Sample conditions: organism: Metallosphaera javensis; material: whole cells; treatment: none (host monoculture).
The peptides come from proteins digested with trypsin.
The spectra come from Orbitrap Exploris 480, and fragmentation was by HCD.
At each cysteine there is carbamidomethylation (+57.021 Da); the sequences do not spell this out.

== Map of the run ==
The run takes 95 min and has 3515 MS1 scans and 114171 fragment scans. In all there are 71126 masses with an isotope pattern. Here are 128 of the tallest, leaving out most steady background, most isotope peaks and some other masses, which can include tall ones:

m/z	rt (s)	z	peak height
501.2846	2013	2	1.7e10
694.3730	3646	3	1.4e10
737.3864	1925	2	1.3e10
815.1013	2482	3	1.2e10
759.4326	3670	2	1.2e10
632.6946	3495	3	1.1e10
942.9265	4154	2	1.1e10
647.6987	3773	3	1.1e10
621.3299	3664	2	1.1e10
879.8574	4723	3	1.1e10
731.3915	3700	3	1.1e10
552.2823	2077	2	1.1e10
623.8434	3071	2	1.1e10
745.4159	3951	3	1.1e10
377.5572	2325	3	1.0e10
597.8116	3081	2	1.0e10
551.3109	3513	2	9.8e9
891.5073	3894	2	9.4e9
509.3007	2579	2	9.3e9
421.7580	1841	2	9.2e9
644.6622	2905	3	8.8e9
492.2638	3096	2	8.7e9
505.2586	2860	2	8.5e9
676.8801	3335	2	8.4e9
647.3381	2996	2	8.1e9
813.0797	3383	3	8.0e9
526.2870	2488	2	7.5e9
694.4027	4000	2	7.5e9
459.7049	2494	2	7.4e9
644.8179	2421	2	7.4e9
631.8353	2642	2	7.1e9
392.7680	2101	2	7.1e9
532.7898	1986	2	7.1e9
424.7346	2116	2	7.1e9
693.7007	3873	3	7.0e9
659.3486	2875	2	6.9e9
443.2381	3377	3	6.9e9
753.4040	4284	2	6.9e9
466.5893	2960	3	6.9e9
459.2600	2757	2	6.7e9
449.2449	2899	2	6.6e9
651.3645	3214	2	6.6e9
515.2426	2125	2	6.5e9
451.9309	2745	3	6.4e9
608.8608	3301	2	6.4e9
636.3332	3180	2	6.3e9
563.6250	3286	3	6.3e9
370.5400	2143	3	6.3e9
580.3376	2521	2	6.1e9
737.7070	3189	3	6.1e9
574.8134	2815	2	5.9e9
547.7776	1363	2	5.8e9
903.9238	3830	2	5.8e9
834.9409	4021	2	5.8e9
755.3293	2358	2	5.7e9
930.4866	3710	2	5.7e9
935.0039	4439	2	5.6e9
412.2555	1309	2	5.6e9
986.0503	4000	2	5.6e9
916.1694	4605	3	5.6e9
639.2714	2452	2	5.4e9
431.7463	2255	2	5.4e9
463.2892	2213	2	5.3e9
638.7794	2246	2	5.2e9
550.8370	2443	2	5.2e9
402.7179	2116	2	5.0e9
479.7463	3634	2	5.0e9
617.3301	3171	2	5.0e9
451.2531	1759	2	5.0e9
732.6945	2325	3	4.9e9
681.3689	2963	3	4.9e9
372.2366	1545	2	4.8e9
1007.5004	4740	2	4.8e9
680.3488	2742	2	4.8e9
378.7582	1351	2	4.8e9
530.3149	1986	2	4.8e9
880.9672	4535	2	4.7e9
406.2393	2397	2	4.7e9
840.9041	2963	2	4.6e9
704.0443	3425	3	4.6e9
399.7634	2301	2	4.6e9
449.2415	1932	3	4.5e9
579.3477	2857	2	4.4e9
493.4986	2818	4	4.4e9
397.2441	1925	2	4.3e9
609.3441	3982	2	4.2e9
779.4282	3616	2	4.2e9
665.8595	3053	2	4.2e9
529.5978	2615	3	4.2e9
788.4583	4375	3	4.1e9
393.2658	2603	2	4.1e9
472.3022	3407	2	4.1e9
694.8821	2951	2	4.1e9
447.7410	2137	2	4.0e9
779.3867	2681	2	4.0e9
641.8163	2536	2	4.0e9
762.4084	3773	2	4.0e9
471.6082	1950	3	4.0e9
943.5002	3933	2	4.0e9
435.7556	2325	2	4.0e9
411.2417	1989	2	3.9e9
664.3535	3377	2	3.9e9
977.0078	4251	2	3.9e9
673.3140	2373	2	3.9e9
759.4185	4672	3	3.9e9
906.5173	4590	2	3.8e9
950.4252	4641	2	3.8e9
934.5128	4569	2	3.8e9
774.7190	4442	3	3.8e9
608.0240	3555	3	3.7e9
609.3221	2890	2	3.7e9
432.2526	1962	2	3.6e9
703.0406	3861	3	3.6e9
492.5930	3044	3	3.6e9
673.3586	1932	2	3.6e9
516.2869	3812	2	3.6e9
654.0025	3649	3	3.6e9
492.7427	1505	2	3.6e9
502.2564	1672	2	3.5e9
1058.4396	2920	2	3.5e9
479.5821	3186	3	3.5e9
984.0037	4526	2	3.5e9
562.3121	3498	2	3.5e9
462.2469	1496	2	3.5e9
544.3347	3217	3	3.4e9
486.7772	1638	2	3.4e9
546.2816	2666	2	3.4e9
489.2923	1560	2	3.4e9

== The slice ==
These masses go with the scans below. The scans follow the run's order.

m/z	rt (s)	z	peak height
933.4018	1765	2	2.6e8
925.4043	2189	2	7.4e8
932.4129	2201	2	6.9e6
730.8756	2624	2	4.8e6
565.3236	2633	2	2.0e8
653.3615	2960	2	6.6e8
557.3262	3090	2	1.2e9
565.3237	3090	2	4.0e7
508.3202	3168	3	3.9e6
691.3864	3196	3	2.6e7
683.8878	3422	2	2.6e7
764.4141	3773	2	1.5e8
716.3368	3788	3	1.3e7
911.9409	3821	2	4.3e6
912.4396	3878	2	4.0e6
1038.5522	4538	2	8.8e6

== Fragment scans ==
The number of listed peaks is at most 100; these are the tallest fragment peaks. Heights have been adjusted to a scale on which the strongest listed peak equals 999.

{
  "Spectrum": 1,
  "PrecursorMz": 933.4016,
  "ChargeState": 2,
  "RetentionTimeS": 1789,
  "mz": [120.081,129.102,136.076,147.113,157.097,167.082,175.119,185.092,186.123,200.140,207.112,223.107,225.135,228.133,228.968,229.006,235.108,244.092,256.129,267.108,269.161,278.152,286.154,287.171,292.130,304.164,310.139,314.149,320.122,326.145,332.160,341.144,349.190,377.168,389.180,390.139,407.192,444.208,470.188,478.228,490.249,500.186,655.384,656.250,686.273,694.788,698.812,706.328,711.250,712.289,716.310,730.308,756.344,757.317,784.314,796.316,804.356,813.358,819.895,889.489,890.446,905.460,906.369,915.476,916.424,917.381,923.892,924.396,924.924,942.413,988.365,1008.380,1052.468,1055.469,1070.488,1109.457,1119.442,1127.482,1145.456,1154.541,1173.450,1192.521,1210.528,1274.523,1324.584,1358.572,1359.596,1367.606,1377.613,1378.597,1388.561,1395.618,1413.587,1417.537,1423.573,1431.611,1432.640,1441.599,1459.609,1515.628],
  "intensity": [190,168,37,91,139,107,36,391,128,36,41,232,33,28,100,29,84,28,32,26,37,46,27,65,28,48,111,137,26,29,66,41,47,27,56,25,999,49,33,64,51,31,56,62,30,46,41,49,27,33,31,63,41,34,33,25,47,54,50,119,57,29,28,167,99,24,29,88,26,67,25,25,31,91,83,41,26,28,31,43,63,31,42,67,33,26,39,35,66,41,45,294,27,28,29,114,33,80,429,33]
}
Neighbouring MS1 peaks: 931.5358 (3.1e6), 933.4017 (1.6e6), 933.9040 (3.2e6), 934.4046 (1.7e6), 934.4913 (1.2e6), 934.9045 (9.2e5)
Identified fragments: Imm-F = 120.081, internal PS-CO = 157.097, internal PS-H2O = 167.082, internal PS = 185.092, b2 = 186.123, internal SF-CO = 207.112, y2 = 223.107, internal SF = 235.108, internal GGE = 244.092, internal TPG = 256.129, b3-H2O = 269.161, b3 = 287.171, y3-H2O = 292.130, y3 = 310.139, internal PSF-H2O = 314.149, internal PSF = 332.160, internal PGGE = 341.144, y4-H2O = 389.180, y4 = 407.192, internal PGGEE = 470.188, y5 = 478.228, b16-NH3++ = 686.273, b16++ = 694.788, b17++ = 730.308, b8 = 756.344, y11-H2O = 906.369, y11 = 924.396, b10 = 942.413, b12-H2O = 1052.468, b13 = 1127.482, b14-CH4SO = 1210.528, b14 = 1274.523, b16 = 1388.561, b17-CH4SO = 1395.618, a17 = 1431.611, b17-H2O = 1441.599, b17 = 1459.609, y18-CH4SO = 1515.628
Possible identities:
- GKTPGGEEGEGAGM[Oxidation]GGAPSFG (high)

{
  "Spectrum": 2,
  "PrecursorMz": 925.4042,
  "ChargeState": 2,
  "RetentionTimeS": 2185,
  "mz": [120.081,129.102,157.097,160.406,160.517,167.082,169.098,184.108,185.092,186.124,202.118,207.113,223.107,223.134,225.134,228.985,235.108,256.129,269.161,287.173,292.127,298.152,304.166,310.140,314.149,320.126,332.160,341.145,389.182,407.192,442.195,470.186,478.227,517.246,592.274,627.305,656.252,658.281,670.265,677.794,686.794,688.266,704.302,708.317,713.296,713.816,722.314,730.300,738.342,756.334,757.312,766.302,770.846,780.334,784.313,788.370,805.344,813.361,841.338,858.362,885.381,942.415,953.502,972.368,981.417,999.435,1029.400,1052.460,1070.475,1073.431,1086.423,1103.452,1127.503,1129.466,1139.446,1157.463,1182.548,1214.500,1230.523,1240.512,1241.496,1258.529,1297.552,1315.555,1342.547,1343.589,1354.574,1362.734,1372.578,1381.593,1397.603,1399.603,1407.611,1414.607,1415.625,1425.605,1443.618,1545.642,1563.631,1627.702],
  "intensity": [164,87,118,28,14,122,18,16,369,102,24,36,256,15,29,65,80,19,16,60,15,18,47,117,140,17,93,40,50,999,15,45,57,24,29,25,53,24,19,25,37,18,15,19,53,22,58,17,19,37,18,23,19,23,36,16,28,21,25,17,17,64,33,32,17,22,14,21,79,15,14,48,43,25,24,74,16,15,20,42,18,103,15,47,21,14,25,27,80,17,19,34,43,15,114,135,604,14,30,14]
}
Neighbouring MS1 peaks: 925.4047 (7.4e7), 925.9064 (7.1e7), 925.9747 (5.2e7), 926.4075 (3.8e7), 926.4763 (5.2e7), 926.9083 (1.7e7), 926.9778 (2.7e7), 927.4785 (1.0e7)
Relative to scan 1, the neutral mass is about 15.99 Da lighter. Shared peaks include that scan's b2, b3, b10, b13, y2, y3, y4 and y5. Moved by the same mass, divided by the ion's charge: scan 1's b14 to 1258.529, b16 to 1372.578, b16++ to 686.794, b17 to 1443.618, b17++ to 722.314.
Identified fragments: Imm-F = 120.081, internal PS-CO = 157.097, internal PS-H2O = 167.082, b2-NH3 = 169.098, internal PS = 185.092, b2 = 186.124, internal SF-CO = 207.113, y2 = 223.107, internal SF = 235.108, internal TPG = 256.129, b3-H2O = 269.161, b3 = 287.173, y3-H2O = 292.127, y3 = 310.140, internal PSF-H2O = 314.149, internal PSF = 332.160, internal PGGE = 341.145, y4-H2O = 389.182, y4 = 407.192, internal PGGEE = 470.186, y5 = 478.227, y6-H2O = 517.246, y7 = 592.274, b7 = 627.305, b15++ = 658.281, b16-H2O++ = 677.794, b16++ = 686.794, b17-H2O++ = 713.296, b17++ = 722.314, b8-H2O = 738.342, b18++ = 770.846, y9 = 780.334, b19-H2O++ = 805.344, b10 = 942.415, b11-H2O = 981.417, b11 = 999.435, b12-H2O = 1052.460, b12 = 1070.475, b13 = 1127.503, b14-H2O = 1240.512, b14-NH3 = 1241.496, b14 = 1258.529, b15-H2O = 1297.552, b15 = 1315.555, b16-H2O = 1354.574, b16 = 1372.578, a17 = 1415.625, b17-H2O = 1425.605, b17 = 1443.618, y18-H2O = 1545.642, y18 = 1563.631, b19 = 1627.702
Possible identities:
- GKTPGGEEGEGAGMGGAPSFG (high)

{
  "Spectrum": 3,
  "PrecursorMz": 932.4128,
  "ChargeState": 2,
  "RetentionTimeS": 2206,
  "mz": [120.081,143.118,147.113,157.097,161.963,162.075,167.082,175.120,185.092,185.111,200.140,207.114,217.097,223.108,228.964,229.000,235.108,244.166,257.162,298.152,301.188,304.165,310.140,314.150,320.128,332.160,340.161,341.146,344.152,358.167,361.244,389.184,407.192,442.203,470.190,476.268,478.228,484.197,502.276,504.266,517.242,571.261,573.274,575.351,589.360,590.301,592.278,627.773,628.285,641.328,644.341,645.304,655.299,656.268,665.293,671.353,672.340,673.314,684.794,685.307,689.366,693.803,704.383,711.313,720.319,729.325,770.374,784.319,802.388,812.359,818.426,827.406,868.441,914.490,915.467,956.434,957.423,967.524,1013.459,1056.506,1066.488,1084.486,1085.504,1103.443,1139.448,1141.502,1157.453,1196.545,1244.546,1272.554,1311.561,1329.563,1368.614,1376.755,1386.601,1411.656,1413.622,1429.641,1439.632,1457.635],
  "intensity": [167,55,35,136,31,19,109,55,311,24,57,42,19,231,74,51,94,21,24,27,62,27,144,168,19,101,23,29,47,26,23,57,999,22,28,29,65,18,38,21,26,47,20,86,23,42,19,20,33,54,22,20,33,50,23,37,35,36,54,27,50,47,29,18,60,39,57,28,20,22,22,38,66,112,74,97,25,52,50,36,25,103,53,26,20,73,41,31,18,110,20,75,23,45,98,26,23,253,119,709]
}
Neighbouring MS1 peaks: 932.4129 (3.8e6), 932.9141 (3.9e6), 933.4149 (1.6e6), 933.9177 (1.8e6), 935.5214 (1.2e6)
Against scan 2, the neutral mass is about 14.02 Da heavier. The peaks in common include scan 2's y2, y3, y4, y5 and y7. Shifted by that mass: that scan's b2 to 200.140, b3 to 301.188, b7 to 641.328, b10 to 956.434, b11 to 1013.459.
Identified fragments: Imm-F = 120.081, internal PS-CO = 157.097, internal PS-H2O = 167.082, internal PS = 185.092, b2 = 200.140, internal SF-CO = 207.114, internal SF-H2O = 217.097, y2 = 223.108, internal SF = 235.108, internal K[Methyl]T = 244.166, b3 = 301.188, y3 = 310.140, internal PSF-H2O = 314.150, internal PSF = 332.160, internal PGGE = 341.146, y4-H2O = 389.184, y4 = 407.192, internal PGGEE = 470.190, y5 = 478.228, y6-H2O = 517.242, b13++ = 571.261, y7 = 592.278, b14-H2O++ = 627.773, b7 = 641.328, b15++ = 665.293, b16-H2O++ = 684.794, b16++ = 693.803, b17-H2O++ = 720.319, b17++ = 729.325, b8 = 770.374, b19-H2O++ = 812.359, b10 = 956.434, b11 = 1013.459, b12-H2O = 1066.488, b12 = 1084.486, b13 = 1141.502, b14 = 1272.554, b15-H2O = 1311.561, b15 = 1329.563, b16 = 1386.601, a17 = 1429.641, b17-H2O = 1439.632, b17 = 1457.635
Possible identities:
- GK[Methyl]TPGGEEGEGAGMGGAPSFG (fairly high)

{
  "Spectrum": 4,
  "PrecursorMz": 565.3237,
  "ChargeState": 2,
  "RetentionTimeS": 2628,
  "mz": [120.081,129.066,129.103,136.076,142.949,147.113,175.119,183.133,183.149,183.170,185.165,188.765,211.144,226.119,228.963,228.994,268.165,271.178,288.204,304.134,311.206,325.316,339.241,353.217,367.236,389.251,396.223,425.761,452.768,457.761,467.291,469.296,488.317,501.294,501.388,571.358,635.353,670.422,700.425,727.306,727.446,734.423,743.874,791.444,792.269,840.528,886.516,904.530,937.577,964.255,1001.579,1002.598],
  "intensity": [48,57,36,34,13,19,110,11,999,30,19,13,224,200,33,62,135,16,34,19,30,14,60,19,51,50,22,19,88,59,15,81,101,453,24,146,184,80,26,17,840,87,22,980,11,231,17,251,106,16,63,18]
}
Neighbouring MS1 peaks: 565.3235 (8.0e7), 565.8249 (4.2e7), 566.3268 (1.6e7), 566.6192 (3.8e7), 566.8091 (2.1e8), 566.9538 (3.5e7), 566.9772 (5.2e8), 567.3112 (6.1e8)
Identified fragments: b2 = 129.066, y1 = 175.119, internal PI-CO = 183.149, internal PI = 211.144, b3 = 226.119, internal PIG = 268.165, y2-NH3 = 271.178, y2 = 288.204, internal GVM[Oxidation] = 304.134, internal PIGV = 367.236, y3 = 389.251, b5 = 396.223, y8++ = 452.768, y9-CH4SO++ = 469.296, y4 = 488.317, y9++ = 501.294, y5-CH4SO = 571.358, y5 = 635.353, y6-CH4SO = 670.422, y7-CH4SO = 727.446, y6 = 734.423, y7 = 791.444, y8-CH4SO = 840.528, y8-H2O = 886.516, y8 = 904.530, y9-CH4SO = 937.577, y9 = 1001.579
Possible identities:
- GAPIGVM[Oxidation]VTLR (high)

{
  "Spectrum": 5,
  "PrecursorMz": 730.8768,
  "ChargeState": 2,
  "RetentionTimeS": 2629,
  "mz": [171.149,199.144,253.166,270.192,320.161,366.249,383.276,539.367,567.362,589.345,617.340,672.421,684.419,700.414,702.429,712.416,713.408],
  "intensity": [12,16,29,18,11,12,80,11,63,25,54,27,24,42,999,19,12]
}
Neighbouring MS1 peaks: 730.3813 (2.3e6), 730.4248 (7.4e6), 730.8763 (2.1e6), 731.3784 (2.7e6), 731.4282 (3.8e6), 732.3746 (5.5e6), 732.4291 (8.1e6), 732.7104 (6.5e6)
Identified fragments: a2 = 171.149, b2 = 199.144
Possible identities:
- VVVFMENTEPAPK (low)

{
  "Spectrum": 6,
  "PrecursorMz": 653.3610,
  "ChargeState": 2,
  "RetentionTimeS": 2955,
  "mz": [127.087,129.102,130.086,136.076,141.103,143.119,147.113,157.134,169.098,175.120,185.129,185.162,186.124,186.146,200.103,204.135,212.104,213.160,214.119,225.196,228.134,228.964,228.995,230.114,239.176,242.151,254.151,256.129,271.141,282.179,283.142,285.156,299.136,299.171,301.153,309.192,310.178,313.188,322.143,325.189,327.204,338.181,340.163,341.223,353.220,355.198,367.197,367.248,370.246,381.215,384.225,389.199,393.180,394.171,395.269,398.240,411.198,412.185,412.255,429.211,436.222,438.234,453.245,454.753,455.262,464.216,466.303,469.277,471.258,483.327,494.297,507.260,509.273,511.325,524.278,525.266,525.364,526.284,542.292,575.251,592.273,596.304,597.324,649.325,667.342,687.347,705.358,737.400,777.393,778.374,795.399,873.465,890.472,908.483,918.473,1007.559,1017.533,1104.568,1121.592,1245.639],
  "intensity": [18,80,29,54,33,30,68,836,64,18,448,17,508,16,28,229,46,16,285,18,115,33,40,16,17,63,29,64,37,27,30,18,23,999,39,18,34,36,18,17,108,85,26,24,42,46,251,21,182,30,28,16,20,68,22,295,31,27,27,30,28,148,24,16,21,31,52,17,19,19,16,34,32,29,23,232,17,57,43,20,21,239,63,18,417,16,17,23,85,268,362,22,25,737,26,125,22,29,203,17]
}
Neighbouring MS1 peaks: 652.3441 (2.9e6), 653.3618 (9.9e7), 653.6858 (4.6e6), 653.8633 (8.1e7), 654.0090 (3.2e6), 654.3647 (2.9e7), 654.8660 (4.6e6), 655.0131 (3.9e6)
Identified fragments: y1-H2O = 129.102, y1-NH3 = 130.086, Imm-Y = 136.076, y1 = 147.113, a2 = 157.134, b2 = 185.129, y2-H2O = 186.124, internal QA = 200.103, y2 = 204.135, internal AAS-H2O = 212.104, internal VL = 213.160, internal NV = 214.119, internal IN = 228.134, internal AAS = 230.114, internal LQ = 242.151, internal QAA = 271.141, b3 = 299.171, internal AASA = 301.153, internal LQA = 313.188, internal INV = 327.204, y3 = 367.197, a4 = 370.246, b4-NH3 = 381.215, internal LQAA = 384.225, y8-H2O++ = 389.199, internal ASAY = 393.180, b4 = 398.240, internal VLQA = 412.255, y4 = 438.234, internal NVLQ = 455.262, a5 = 483.327, b5-NH3 = 494.297, y5-H2O = 507.260, b5 = 511.325, y5 = 525.266, y6 = 596.304, y7-H2O = 649.325, y7 = 667.342, y8-H2O = 777.393, y8-NH3 = 778.374, y8 = 795.399, y9-H2O = 890.472, y9 = 908.483, y10 = 1007.559, y11-NH3 = 1104.568, y11 = 1121.592
Possible identities:
- AINVLQAASAYGK (high)

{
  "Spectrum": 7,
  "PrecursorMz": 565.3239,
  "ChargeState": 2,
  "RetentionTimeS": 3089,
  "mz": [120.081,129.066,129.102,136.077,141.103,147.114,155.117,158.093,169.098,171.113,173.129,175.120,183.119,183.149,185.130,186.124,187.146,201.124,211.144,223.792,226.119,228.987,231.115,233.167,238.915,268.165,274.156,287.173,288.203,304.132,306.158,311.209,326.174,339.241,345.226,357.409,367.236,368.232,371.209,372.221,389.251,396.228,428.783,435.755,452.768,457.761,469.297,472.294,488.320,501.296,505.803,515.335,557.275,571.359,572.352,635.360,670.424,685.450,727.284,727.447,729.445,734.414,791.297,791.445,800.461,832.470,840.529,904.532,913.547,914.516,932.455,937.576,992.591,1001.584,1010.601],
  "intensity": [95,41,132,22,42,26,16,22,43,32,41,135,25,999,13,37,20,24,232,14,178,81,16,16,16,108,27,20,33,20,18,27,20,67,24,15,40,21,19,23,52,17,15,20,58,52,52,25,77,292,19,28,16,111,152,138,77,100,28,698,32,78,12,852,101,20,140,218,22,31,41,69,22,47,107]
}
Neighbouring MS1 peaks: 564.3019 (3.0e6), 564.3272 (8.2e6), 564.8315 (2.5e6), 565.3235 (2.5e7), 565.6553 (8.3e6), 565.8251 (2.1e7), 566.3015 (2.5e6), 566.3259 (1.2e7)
The same precursor as scan 4, but 8 min later. The peaks in common include scan 4's y4, y5, y6, y7, y8, y8++, y9 and y9++.
Identified fragments: b2 = 129.066, y1-NH3 = 158.093, y1 = 175.120, b3 = 226.119, internal PIG = 268.165, y2 = 288.203, internal GVM[Oxidation] = 304.132, internal PIGV = 367.236, a5 = 368.232, y3-NH3 = 372.221, y3 = 389.251, b5 = 396.228, y8++ = 452.768, y9-CH4SO++ = 469.297, y4 = 488.320, y9++ = 501.296, y5-CH4SO = 571.359, y5 = 635.360, y6-CH4SO = 670.424, y7-CH4SO = 727.447, y6 = 734.414, y7 = 791.445, y8-CH4SO = 840.529, y8 = 904.532, y9 = 1001.584
Possible identities:
- GAPIGVM[Oxidation]VTLR (high)

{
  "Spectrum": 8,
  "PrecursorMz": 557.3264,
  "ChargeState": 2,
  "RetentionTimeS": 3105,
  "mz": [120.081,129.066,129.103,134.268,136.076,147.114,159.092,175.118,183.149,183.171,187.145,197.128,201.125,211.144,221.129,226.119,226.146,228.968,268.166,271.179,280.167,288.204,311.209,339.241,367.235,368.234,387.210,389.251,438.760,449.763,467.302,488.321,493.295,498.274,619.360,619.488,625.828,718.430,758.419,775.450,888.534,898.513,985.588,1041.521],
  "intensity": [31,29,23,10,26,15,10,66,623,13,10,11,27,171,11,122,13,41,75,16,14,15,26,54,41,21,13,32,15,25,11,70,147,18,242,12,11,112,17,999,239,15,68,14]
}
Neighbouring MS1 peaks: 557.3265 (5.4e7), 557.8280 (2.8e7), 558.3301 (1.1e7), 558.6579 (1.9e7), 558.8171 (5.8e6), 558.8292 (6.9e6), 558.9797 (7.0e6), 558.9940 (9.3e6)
Against scan 4, this peptide measures about 15.99 Da lighter. Recurring here: that scan's b2, b3, y1, y2, y3 and y4. Shifted by that mass: that scan's y5 to 619.360, y6 to 718.430, y7 to 775.450, y8 to 888.534, y9 to 985.588.
Identified fragments: b2 = 129.066, y1 = 175.118, internal PI-CO = 183.149, internal VT = 201.125, internal PI = 211.144, b3 = 226.119, internal PIG = 268.166, y2-NH3 = 271.179, y2 = 288.204, internal PIGV = 367.235, y3 = 389.251, y4 = 488.321, y9++ = 493.295, internal PIGVM = 498.274, y5 = 619.360, y6 = 718.430, y7-NH3 = 758.419, y7 = 775.450, y8 = 888.534, y9 = 985.588
Possible identities:
- GAPIGVMVTLR (high)

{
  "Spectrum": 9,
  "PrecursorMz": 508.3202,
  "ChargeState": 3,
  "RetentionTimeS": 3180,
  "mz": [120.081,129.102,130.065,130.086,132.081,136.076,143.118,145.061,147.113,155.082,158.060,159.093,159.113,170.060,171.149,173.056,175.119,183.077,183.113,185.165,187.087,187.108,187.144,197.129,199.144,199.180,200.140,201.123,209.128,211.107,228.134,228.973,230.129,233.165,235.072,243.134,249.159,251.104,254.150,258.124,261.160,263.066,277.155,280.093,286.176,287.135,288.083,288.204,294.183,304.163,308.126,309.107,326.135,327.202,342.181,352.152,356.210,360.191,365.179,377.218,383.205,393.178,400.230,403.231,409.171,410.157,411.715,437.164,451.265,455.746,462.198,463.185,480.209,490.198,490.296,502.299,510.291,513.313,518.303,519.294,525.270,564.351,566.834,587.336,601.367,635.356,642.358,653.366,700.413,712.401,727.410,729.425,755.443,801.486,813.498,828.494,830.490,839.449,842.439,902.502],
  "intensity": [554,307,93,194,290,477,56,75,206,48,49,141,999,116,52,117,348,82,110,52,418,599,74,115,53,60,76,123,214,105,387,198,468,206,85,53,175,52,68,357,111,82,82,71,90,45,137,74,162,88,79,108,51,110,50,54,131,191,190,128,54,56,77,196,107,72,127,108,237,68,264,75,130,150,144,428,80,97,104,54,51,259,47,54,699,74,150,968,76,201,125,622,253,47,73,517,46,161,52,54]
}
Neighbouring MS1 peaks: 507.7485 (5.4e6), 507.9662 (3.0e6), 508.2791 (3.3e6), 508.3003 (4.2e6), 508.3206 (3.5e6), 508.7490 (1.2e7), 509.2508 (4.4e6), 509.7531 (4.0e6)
Identified fragments: b2-NH3++ = 120.081, y1-H2O = 129.102, y1-NH3 = 130.086, y1 = 147.113, y3++ = 187.144, b9-H2O++ = 510.291, b9++ = 519.294, b10-H2O++ = 566.834, b5 = 587.336, b6 = 700.413, b7 = 813.498
Possible identities:
- RVFPSLIHSLLLK (fairly high)

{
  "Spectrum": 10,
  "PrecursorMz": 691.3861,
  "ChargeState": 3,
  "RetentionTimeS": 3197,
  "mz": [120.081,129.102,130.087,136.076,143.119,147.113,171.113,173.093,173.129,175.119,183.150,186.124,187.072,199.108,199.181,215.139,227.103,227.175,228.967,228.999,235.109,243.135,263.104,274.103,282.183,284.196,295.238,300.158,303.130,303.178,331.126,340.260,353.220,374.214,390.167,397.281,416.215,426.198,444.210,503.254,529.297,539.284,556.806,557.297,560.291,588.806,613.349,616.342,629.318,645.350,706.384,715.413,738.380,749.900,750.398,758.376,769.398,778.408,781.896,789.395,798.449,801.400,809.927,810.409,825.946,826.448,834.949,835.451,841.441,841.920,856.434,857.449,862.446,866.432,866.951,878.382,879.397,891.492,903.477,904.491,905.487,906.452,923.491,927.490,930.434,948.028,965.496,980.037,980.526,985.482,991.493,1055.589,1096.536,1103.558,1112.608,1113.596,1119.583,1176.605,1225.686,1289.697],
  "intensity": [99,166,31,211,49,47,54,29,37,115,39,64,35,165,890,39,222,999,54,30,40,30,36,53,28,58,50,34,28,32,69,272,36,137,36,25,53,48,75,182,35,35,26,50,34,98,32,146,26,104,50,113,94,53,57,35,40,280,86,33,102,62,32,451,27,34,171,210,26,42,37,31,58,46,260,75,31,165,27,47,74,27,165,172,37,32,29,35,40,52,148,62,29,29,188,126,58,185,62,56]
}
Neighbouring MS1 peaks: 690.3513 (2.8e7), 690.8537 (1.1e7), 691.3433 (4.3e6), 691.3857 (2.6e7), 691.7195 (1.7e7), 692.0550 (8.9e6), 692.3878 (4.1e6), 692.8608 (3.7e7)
Identified fragments: internal LG-CO = 143.119, internal LG = 171.113, y1 = 175.119, internal GK = 186.124, internal GE = 187.072, a2 = 199.181, internal EL-CO = 215.139, b2 = 227.175, internal EL = 243.135, internal SGE = 274.103, internal LLG = 284.196, y5-NH3++ = 300.158, y2 = 303.178, internal GSGE = 331.126, b3 = 340.260, y3 = 374.214, internal LLLG = 397.281, y4 = 503.254, y10-CH4SO++ = 556.806, y9++ = 560.291, y10++ = 588.806, y11-CH4SO++ = 613.349, y5 = 616.342, y11++ = 645.350, y13-CH4SO++ = 706.384, y6 = 715.413, y13++ = 738.380, y14-CH4SO++ = 749.900, y14-CH4SO++ iso1 = 750.398, y15-CH4SO++ = 778.408, y14++ = 781.896, y7-CH4SO = 798.449, y15-H2O++ = 801.400, y15++ = 810.409, y16-CH4SO++ = 834.949, y16-CH4SO++ iso1 = 835.451, y7 = 862.446, y16++ = 866.951, y17-CH4SO++ = 891.492, y17++ = 923.491, y8-CH4SO = 927.490, y18-CH4SO++ = 948.028, y18++ = 980.037, y8 = 991.493, y9-CH4SO = 1055.589, y10-CH4SO = 1112.608, y9 = 1119.583, y10 = 1176.605, y11-CH4SO = 1225.686, y11 = 1289.697
Possible identities:
- ILLLGSGELGKEM[Oxidation]VIEAQR (high)

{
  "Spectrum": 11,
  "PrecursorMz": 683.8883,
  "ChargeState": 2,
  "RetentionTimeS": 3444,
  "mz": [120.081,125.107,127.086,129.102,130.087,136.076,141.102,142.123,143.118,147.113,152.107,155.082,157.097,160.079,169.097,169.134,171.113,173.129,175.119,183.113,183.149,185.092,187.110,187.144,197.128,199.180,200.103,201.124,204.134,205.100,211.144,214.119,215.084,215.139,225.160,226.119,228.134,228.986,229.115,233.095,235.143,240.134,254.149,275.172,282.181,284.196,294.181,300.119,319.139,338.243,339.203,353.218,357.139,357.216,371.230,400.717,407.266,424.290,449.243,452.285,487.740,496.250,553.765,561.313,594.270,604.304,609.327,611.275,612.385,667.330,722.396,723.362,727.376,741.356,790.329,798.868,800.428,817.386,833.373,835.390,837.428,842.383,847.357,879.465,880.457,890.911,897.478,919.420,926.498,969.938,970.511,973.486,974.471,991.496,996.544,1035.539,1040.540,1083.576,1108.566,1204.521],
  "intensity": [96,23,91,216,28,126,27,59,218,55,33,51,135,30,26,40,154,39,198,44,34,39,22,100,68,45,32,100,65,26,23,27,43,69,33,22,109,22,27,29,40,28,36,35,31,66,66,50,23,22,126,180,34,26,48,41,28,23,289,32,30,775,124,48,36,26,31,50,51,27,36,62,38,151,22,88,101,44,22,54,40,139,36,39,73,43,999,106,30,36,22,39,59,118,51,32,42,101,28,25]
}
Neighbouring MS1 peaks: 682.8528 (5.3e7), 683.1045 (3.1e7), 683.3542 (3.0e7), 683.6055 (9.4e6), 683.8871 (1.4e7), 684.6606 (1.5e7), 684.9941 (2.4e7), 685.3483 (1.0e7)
Identified fragments: a2 = 143.118, b2 = 171.113, y1 = 175.119, b3 = 284.196, internal VPP = 294.181, b4-H2O = 353.218, b4 = 371.230, y7++ = 400.717, internal PPVI = 407.266, y8++ = 449.243, b5-H2O = 452.285, y5 = 604.304, y7 = 800.428, y8-H2O = 879.465, y8-NH3 = 880.457, y8 = 897.478, y9 = 996.544, y10 = 1083.576
Possible identities:
- GILSVPPVINSDR (high)
Likely also present: GVAVNGFILYEGK, 2+, precursor 683.87. Ions: y1 = 147.113, b2 = 157.097, y2 = 204.134, b3 = 228.134, y5 = 609.327, y8 = 926.498, y9 = 1040.540

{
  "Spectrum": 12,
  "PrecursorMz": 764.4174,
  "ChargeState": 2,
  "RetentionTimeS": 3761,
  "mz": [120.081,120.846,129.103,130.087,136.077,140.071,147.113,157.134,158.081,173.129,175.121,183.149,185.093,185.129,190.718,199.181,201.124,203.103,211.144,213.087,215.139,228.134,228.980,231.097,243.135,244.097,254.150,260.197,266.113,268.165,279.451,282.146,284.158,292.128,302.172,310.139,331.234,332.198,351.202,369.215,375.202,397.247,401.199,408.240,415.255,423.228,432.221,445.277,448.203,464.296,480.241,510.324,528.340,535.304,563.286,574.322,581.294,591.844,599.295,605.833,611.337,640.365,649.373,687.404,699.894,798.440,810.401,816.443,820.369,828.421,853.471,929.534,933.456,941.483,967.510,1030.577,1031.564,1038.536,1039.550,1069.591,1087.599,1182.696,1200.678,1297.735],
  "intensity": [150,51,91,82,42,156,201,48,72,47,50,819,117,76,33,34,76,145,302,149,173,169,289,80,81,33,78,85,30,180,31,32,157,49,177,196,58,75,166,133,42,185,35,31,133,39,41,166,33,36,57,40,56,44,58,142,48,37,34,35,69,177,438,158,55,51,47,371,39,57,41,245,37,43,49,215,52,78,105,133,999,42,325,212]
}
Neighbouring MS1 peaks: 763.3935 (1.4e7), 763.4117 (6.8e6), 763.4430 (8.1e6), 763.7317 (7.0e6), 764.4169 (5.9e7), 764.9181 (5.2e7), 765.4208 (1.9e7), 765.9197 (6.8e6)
Identified fragments: y1-H2O = 129.103, y1-NH3 = 130.087, y1 = 147.113, internal PL-CO = 183.149, a2 = 203.103, internal PL = 211.144, b2-H2O = 213.087, internal TI = 215.139, b2 = 231.097, internal IE = 243.135, y2 = 260.197, internal PLG = 268.165, b3-H2O = 310.139, y3 = 331.234, internal TPLG = 369.215, b4-H2O = 423.228, y4 = 445.277, b5-H2O = 480.241, y5 = 574.322, b6-H2O = 581.294, y11-H2O++ = 591.844, internal PLGTIE = 611.337, y12-H2O++ = 640.365, y12++ = 649.373, y6 = 687.404, y13++ = 699.894, y7-H2O = 798.440, y7 = 816.443, y8 = 929.534, y9 = 1030.577, y10-H2O = 1069.591, y10 = 1087.599, y11 = 1200.678, y12 = 1297.735
Possible identities:
- ETPLGTIELENALK (high)
Likely also present: AIFVYIEGVSDGEK, 2+, precursor 763.89. Ions: b2 = 185.129, b3 = 332.198, y4 = 448.203, y8 = 820.369, y9 = 933.456

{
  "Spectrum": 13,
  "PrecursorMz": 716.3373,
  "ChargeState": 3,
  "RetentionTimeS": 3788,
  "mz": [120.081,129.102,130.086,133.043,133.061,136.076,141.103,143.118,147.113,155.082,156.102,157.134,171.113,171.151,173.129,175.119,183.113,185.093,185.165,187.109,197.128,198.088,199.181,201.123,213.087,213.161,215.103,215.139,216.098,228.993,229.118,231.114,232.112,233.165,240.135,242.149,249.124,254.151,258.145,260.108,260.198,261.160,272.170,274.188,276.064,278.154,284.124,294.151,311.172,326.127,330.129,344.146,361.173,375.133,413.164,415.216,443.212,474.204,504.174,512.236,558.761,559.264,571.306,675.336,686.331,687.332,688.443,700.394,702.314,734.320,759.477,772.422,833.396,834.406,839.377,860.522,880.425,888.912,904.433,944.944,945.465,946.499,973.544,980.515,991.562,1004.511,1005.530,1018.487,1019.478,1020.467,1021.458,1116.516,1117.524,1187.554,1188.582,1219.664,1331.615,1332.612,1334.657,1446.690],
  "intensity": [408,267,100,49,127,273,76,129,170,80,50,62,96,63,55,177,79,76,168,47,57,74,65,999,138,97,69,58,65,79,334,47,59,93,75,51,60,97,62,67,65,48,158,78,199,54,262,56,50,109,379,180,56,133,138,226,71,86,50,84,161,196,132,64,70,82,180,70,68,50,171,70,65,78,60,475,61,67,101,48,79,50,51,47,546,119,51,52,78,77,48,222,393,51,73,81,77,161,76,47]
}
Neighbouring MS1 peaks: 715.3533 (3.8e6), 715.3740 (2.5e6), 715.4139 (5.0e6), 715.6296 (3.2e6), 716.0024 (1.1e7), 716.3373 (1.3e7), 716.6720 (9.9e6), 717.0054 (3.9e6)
Identified fragments: Imm-F = 120.081, y1-H2O = 129.102, y1-NH3 = 130.086, Imm-C(cam) = 133.043, y1 = 147.113, internal GSA-H2O = 198.088, a2 = 201.123, internal GSA = 216.098, b2 = 229.118, internal IGS-H2O = 240.135, internal IGS = 258.145, y2 = 278.154, internal APD = 284.124, b3 = 344.146, internal DCV = 375.133, y3 = 415.216, internal DCVV = 474.204, b4 = 504.174, y10++ = 558.761, y10++ iso1 = 559.264, y5 = 571.306, y6 = 686.331, y6 iso1 = 687.332, b6 = 702.314, y7 = 833.396, y7 iso1 = 834.406, y8 = 904.433, y10 = 1116.516, y10 iso1 = 1117.524, y11 = 1187.554, y13 = 1331.615, y13 iso1 = 1332.612
Possible identities:
- DIDCVVIGSAPDAFDGVHMK selected as M+1 (high)

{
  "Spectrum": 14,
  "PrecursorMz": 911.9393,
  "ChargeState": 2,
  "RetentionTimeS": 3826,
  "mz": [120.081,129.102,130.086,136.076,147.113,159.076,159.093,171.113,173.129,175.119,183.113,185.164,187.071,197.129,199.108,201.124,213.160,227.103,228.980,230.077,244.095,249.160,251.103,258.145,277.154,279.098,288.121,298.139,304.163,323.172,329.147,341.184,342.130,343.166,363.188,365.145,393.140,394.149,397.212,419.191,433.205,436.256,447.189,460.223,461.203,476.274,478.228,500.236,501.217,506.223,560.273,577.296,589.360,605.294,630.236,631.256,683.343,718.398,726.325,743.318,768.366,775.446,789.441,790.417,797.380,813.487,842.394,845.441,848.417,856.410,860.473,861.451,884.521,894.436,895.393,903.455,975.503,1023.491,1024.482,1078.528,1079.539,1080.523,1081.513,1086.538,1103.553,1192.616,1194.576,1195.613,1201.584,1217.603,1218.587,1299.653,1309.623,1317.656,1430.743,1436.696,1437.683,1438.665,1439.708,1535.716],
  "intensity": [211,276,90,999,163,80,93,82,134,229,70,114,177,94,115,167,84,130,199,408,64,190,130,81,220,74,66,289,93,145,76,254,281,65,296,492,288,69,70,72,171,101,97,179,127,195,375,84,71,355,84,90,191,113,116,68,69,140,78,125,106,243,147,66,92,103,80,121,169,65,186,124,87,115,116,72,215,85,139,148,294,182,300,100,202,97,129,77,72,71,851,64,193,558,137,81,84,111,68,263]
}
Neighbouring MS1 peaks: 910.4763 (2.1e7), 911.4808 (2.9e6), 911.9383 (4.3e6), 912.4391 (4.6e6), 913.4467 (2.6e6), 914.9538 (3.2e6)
Identified fragments: y1-H2O = 129.102, y1-NH3 = 130.086, Imm-Y = 136.076, y1 = 147.113, b3 = 230.077, y2-H2O = 258.145, y3 = 363.188, a4 = 365.145, b4 = 393.140, y4 = 476.274, a5 = 478.228, b5 = 506.223, a6 = 577.296, y5 = 589.360, b6 = 605.294, y6 = 718.398, y7 = 789.441, y8 = 860.473, y9 = 975.503, y10-NH3 = 1086.538, y10 = 1103.553, y11 = 1218.587, y12-H2O = 1299.653, y12 = 1317.656, y13 = 1430.743
Possible identities:
- GGDYLVDQDAAELLSEK (high)

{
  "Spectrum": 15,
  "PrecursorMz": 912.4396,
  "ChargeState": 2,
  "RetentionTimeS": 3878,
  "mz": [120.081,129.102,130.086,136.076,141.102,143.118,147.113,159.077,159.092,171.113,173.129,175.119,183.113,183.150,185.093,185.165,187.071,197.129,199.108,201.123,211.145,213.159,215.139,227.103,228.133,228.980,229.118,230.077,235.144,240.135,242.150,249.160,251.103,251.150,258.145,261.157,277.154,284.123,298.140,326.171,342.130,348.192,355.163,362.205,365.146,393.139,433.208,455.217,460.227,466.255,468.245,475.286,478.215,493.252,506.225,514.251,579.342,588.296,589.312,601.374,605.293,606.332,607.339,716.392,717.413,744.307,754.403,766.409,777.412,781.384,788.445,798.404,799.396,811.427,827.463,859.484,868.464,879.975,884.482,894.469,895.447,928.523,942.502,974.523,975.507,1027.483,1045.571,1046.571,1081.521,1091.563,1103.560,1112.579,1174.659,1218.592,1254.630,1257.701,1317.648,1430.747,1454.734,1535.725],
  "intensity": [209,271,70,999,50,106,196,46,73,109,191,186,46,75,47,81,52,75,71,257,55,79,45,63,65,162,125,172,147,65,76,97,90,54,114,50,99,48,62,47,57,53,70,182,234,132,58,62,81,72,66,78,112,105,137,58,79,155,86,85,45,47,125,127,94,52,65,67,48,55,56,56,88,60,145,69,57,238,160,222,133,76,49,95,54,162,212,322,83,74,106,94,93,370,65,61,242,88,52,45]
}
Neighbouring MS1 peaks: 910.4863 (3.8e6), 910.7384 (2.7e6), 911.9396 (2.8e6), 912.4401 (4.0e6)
Identified fragments: y1-H2O = 129.102, y1-NH3 = 130.086, Imm-Y = 136.076, y1 = 147.113, b3 = 230.077, y2-H2O = 258.145, a4 = 365.146, b4 = 393.139, b5 = 506.225, b6 = 605.293, y9 = 975.507, y10 = 1103.560, y11 = 1218.592, y12 = 1317.648, y13 = 1430.747
Possible identities:
- GGDYLVDQDAAELLSEK selected as M+1 (fairly high)

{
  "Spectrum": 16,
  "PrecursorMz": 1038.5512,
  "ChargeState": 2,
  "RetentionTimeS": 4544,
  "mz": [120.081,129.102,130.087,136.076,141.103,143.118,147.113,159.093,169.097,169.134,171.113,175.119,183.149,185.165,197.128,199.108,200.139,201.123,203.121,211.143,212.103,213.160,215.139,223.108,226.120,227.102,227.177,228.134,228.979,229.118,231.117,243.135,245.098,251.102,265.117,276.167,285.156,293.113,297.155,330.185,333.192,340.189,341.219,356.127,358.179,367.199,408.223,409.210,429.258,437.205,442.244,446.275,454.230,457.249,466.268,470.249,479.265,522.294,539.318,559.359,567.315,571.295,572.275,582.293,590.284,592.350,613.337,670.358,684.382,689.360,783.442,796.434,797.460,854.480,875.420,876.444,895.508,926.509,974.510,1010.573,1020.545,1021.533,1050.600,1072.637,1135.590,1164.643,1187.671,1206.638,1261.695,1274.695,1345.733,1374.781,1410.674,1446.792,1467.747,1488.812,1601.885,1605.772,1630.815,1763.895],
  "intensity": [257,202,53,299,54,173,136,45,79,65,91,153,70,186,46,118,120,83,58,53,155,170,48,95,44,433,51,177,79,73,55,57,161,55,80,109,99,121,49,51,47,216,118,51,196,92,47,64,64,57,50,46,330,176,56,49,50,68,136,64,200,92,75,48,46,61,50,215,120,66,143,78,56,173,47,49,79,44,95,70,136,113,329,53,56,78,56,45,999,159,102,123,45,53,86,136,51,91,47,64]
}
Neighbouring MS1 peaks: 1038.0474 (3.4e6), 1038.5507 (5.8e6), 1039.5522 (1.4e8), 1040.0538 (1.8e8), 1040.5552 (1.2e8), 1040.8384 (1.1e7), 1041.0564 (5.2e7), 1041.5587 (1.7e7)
Identified fragments: y1 = 175.119, a2 = 185.165, b2 = 213.160, y3 = 333.192, y4 = 446.275, y5 = 559.359, y10 = 1072.637, y11 = 1187.671, y12 = 1274.695, y13 = 1345.733, y14 = 1446.792, y16-H2O = 1630.815, y17 = 1763.895
Possible identities:
- VIVDSDTASDDTIAILLASR selected as M+1 (fairly high)

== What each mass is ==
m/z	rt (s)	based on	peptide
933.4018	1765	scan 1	GKTPGGEEGEGAGM[Oxidation]GGAPSFG
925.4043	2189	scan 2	GKTPGGEEGEGAGMGGAPSFG
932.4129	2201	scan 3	GK[Methyl]TPGGEEGEGAGMGGAPSFG
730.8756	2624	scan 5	VVVFMENTEPAPK (uncertain)
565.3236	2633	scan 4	GAPIGVM[Oxidation]VTLR
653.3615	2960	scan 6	AINVLQAASAYGK
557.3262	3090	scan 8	GAPIGVMVTLR
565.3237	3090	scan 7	GAPIGVM[Oxidation]VTLR
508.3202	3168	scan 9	RVFPSLIHSLLLK
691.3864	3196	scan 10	ILLLGSGELGKEM[Oxidation]VIEAQR
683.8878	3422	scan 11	GILSVPPVINSDR
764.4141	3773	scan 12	ETPLGTIELENALK
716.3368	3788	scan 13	DIDCVVIGSAPDAFDGVHMK selected as M+1
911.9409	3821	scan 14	GGDYLVDQDAAELLSEK
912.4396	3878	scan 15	GGDYLVDQDAAELLSEK selected as M+1
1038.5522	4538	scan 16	VIVDSDTASDDTIAILLASR selected as M+1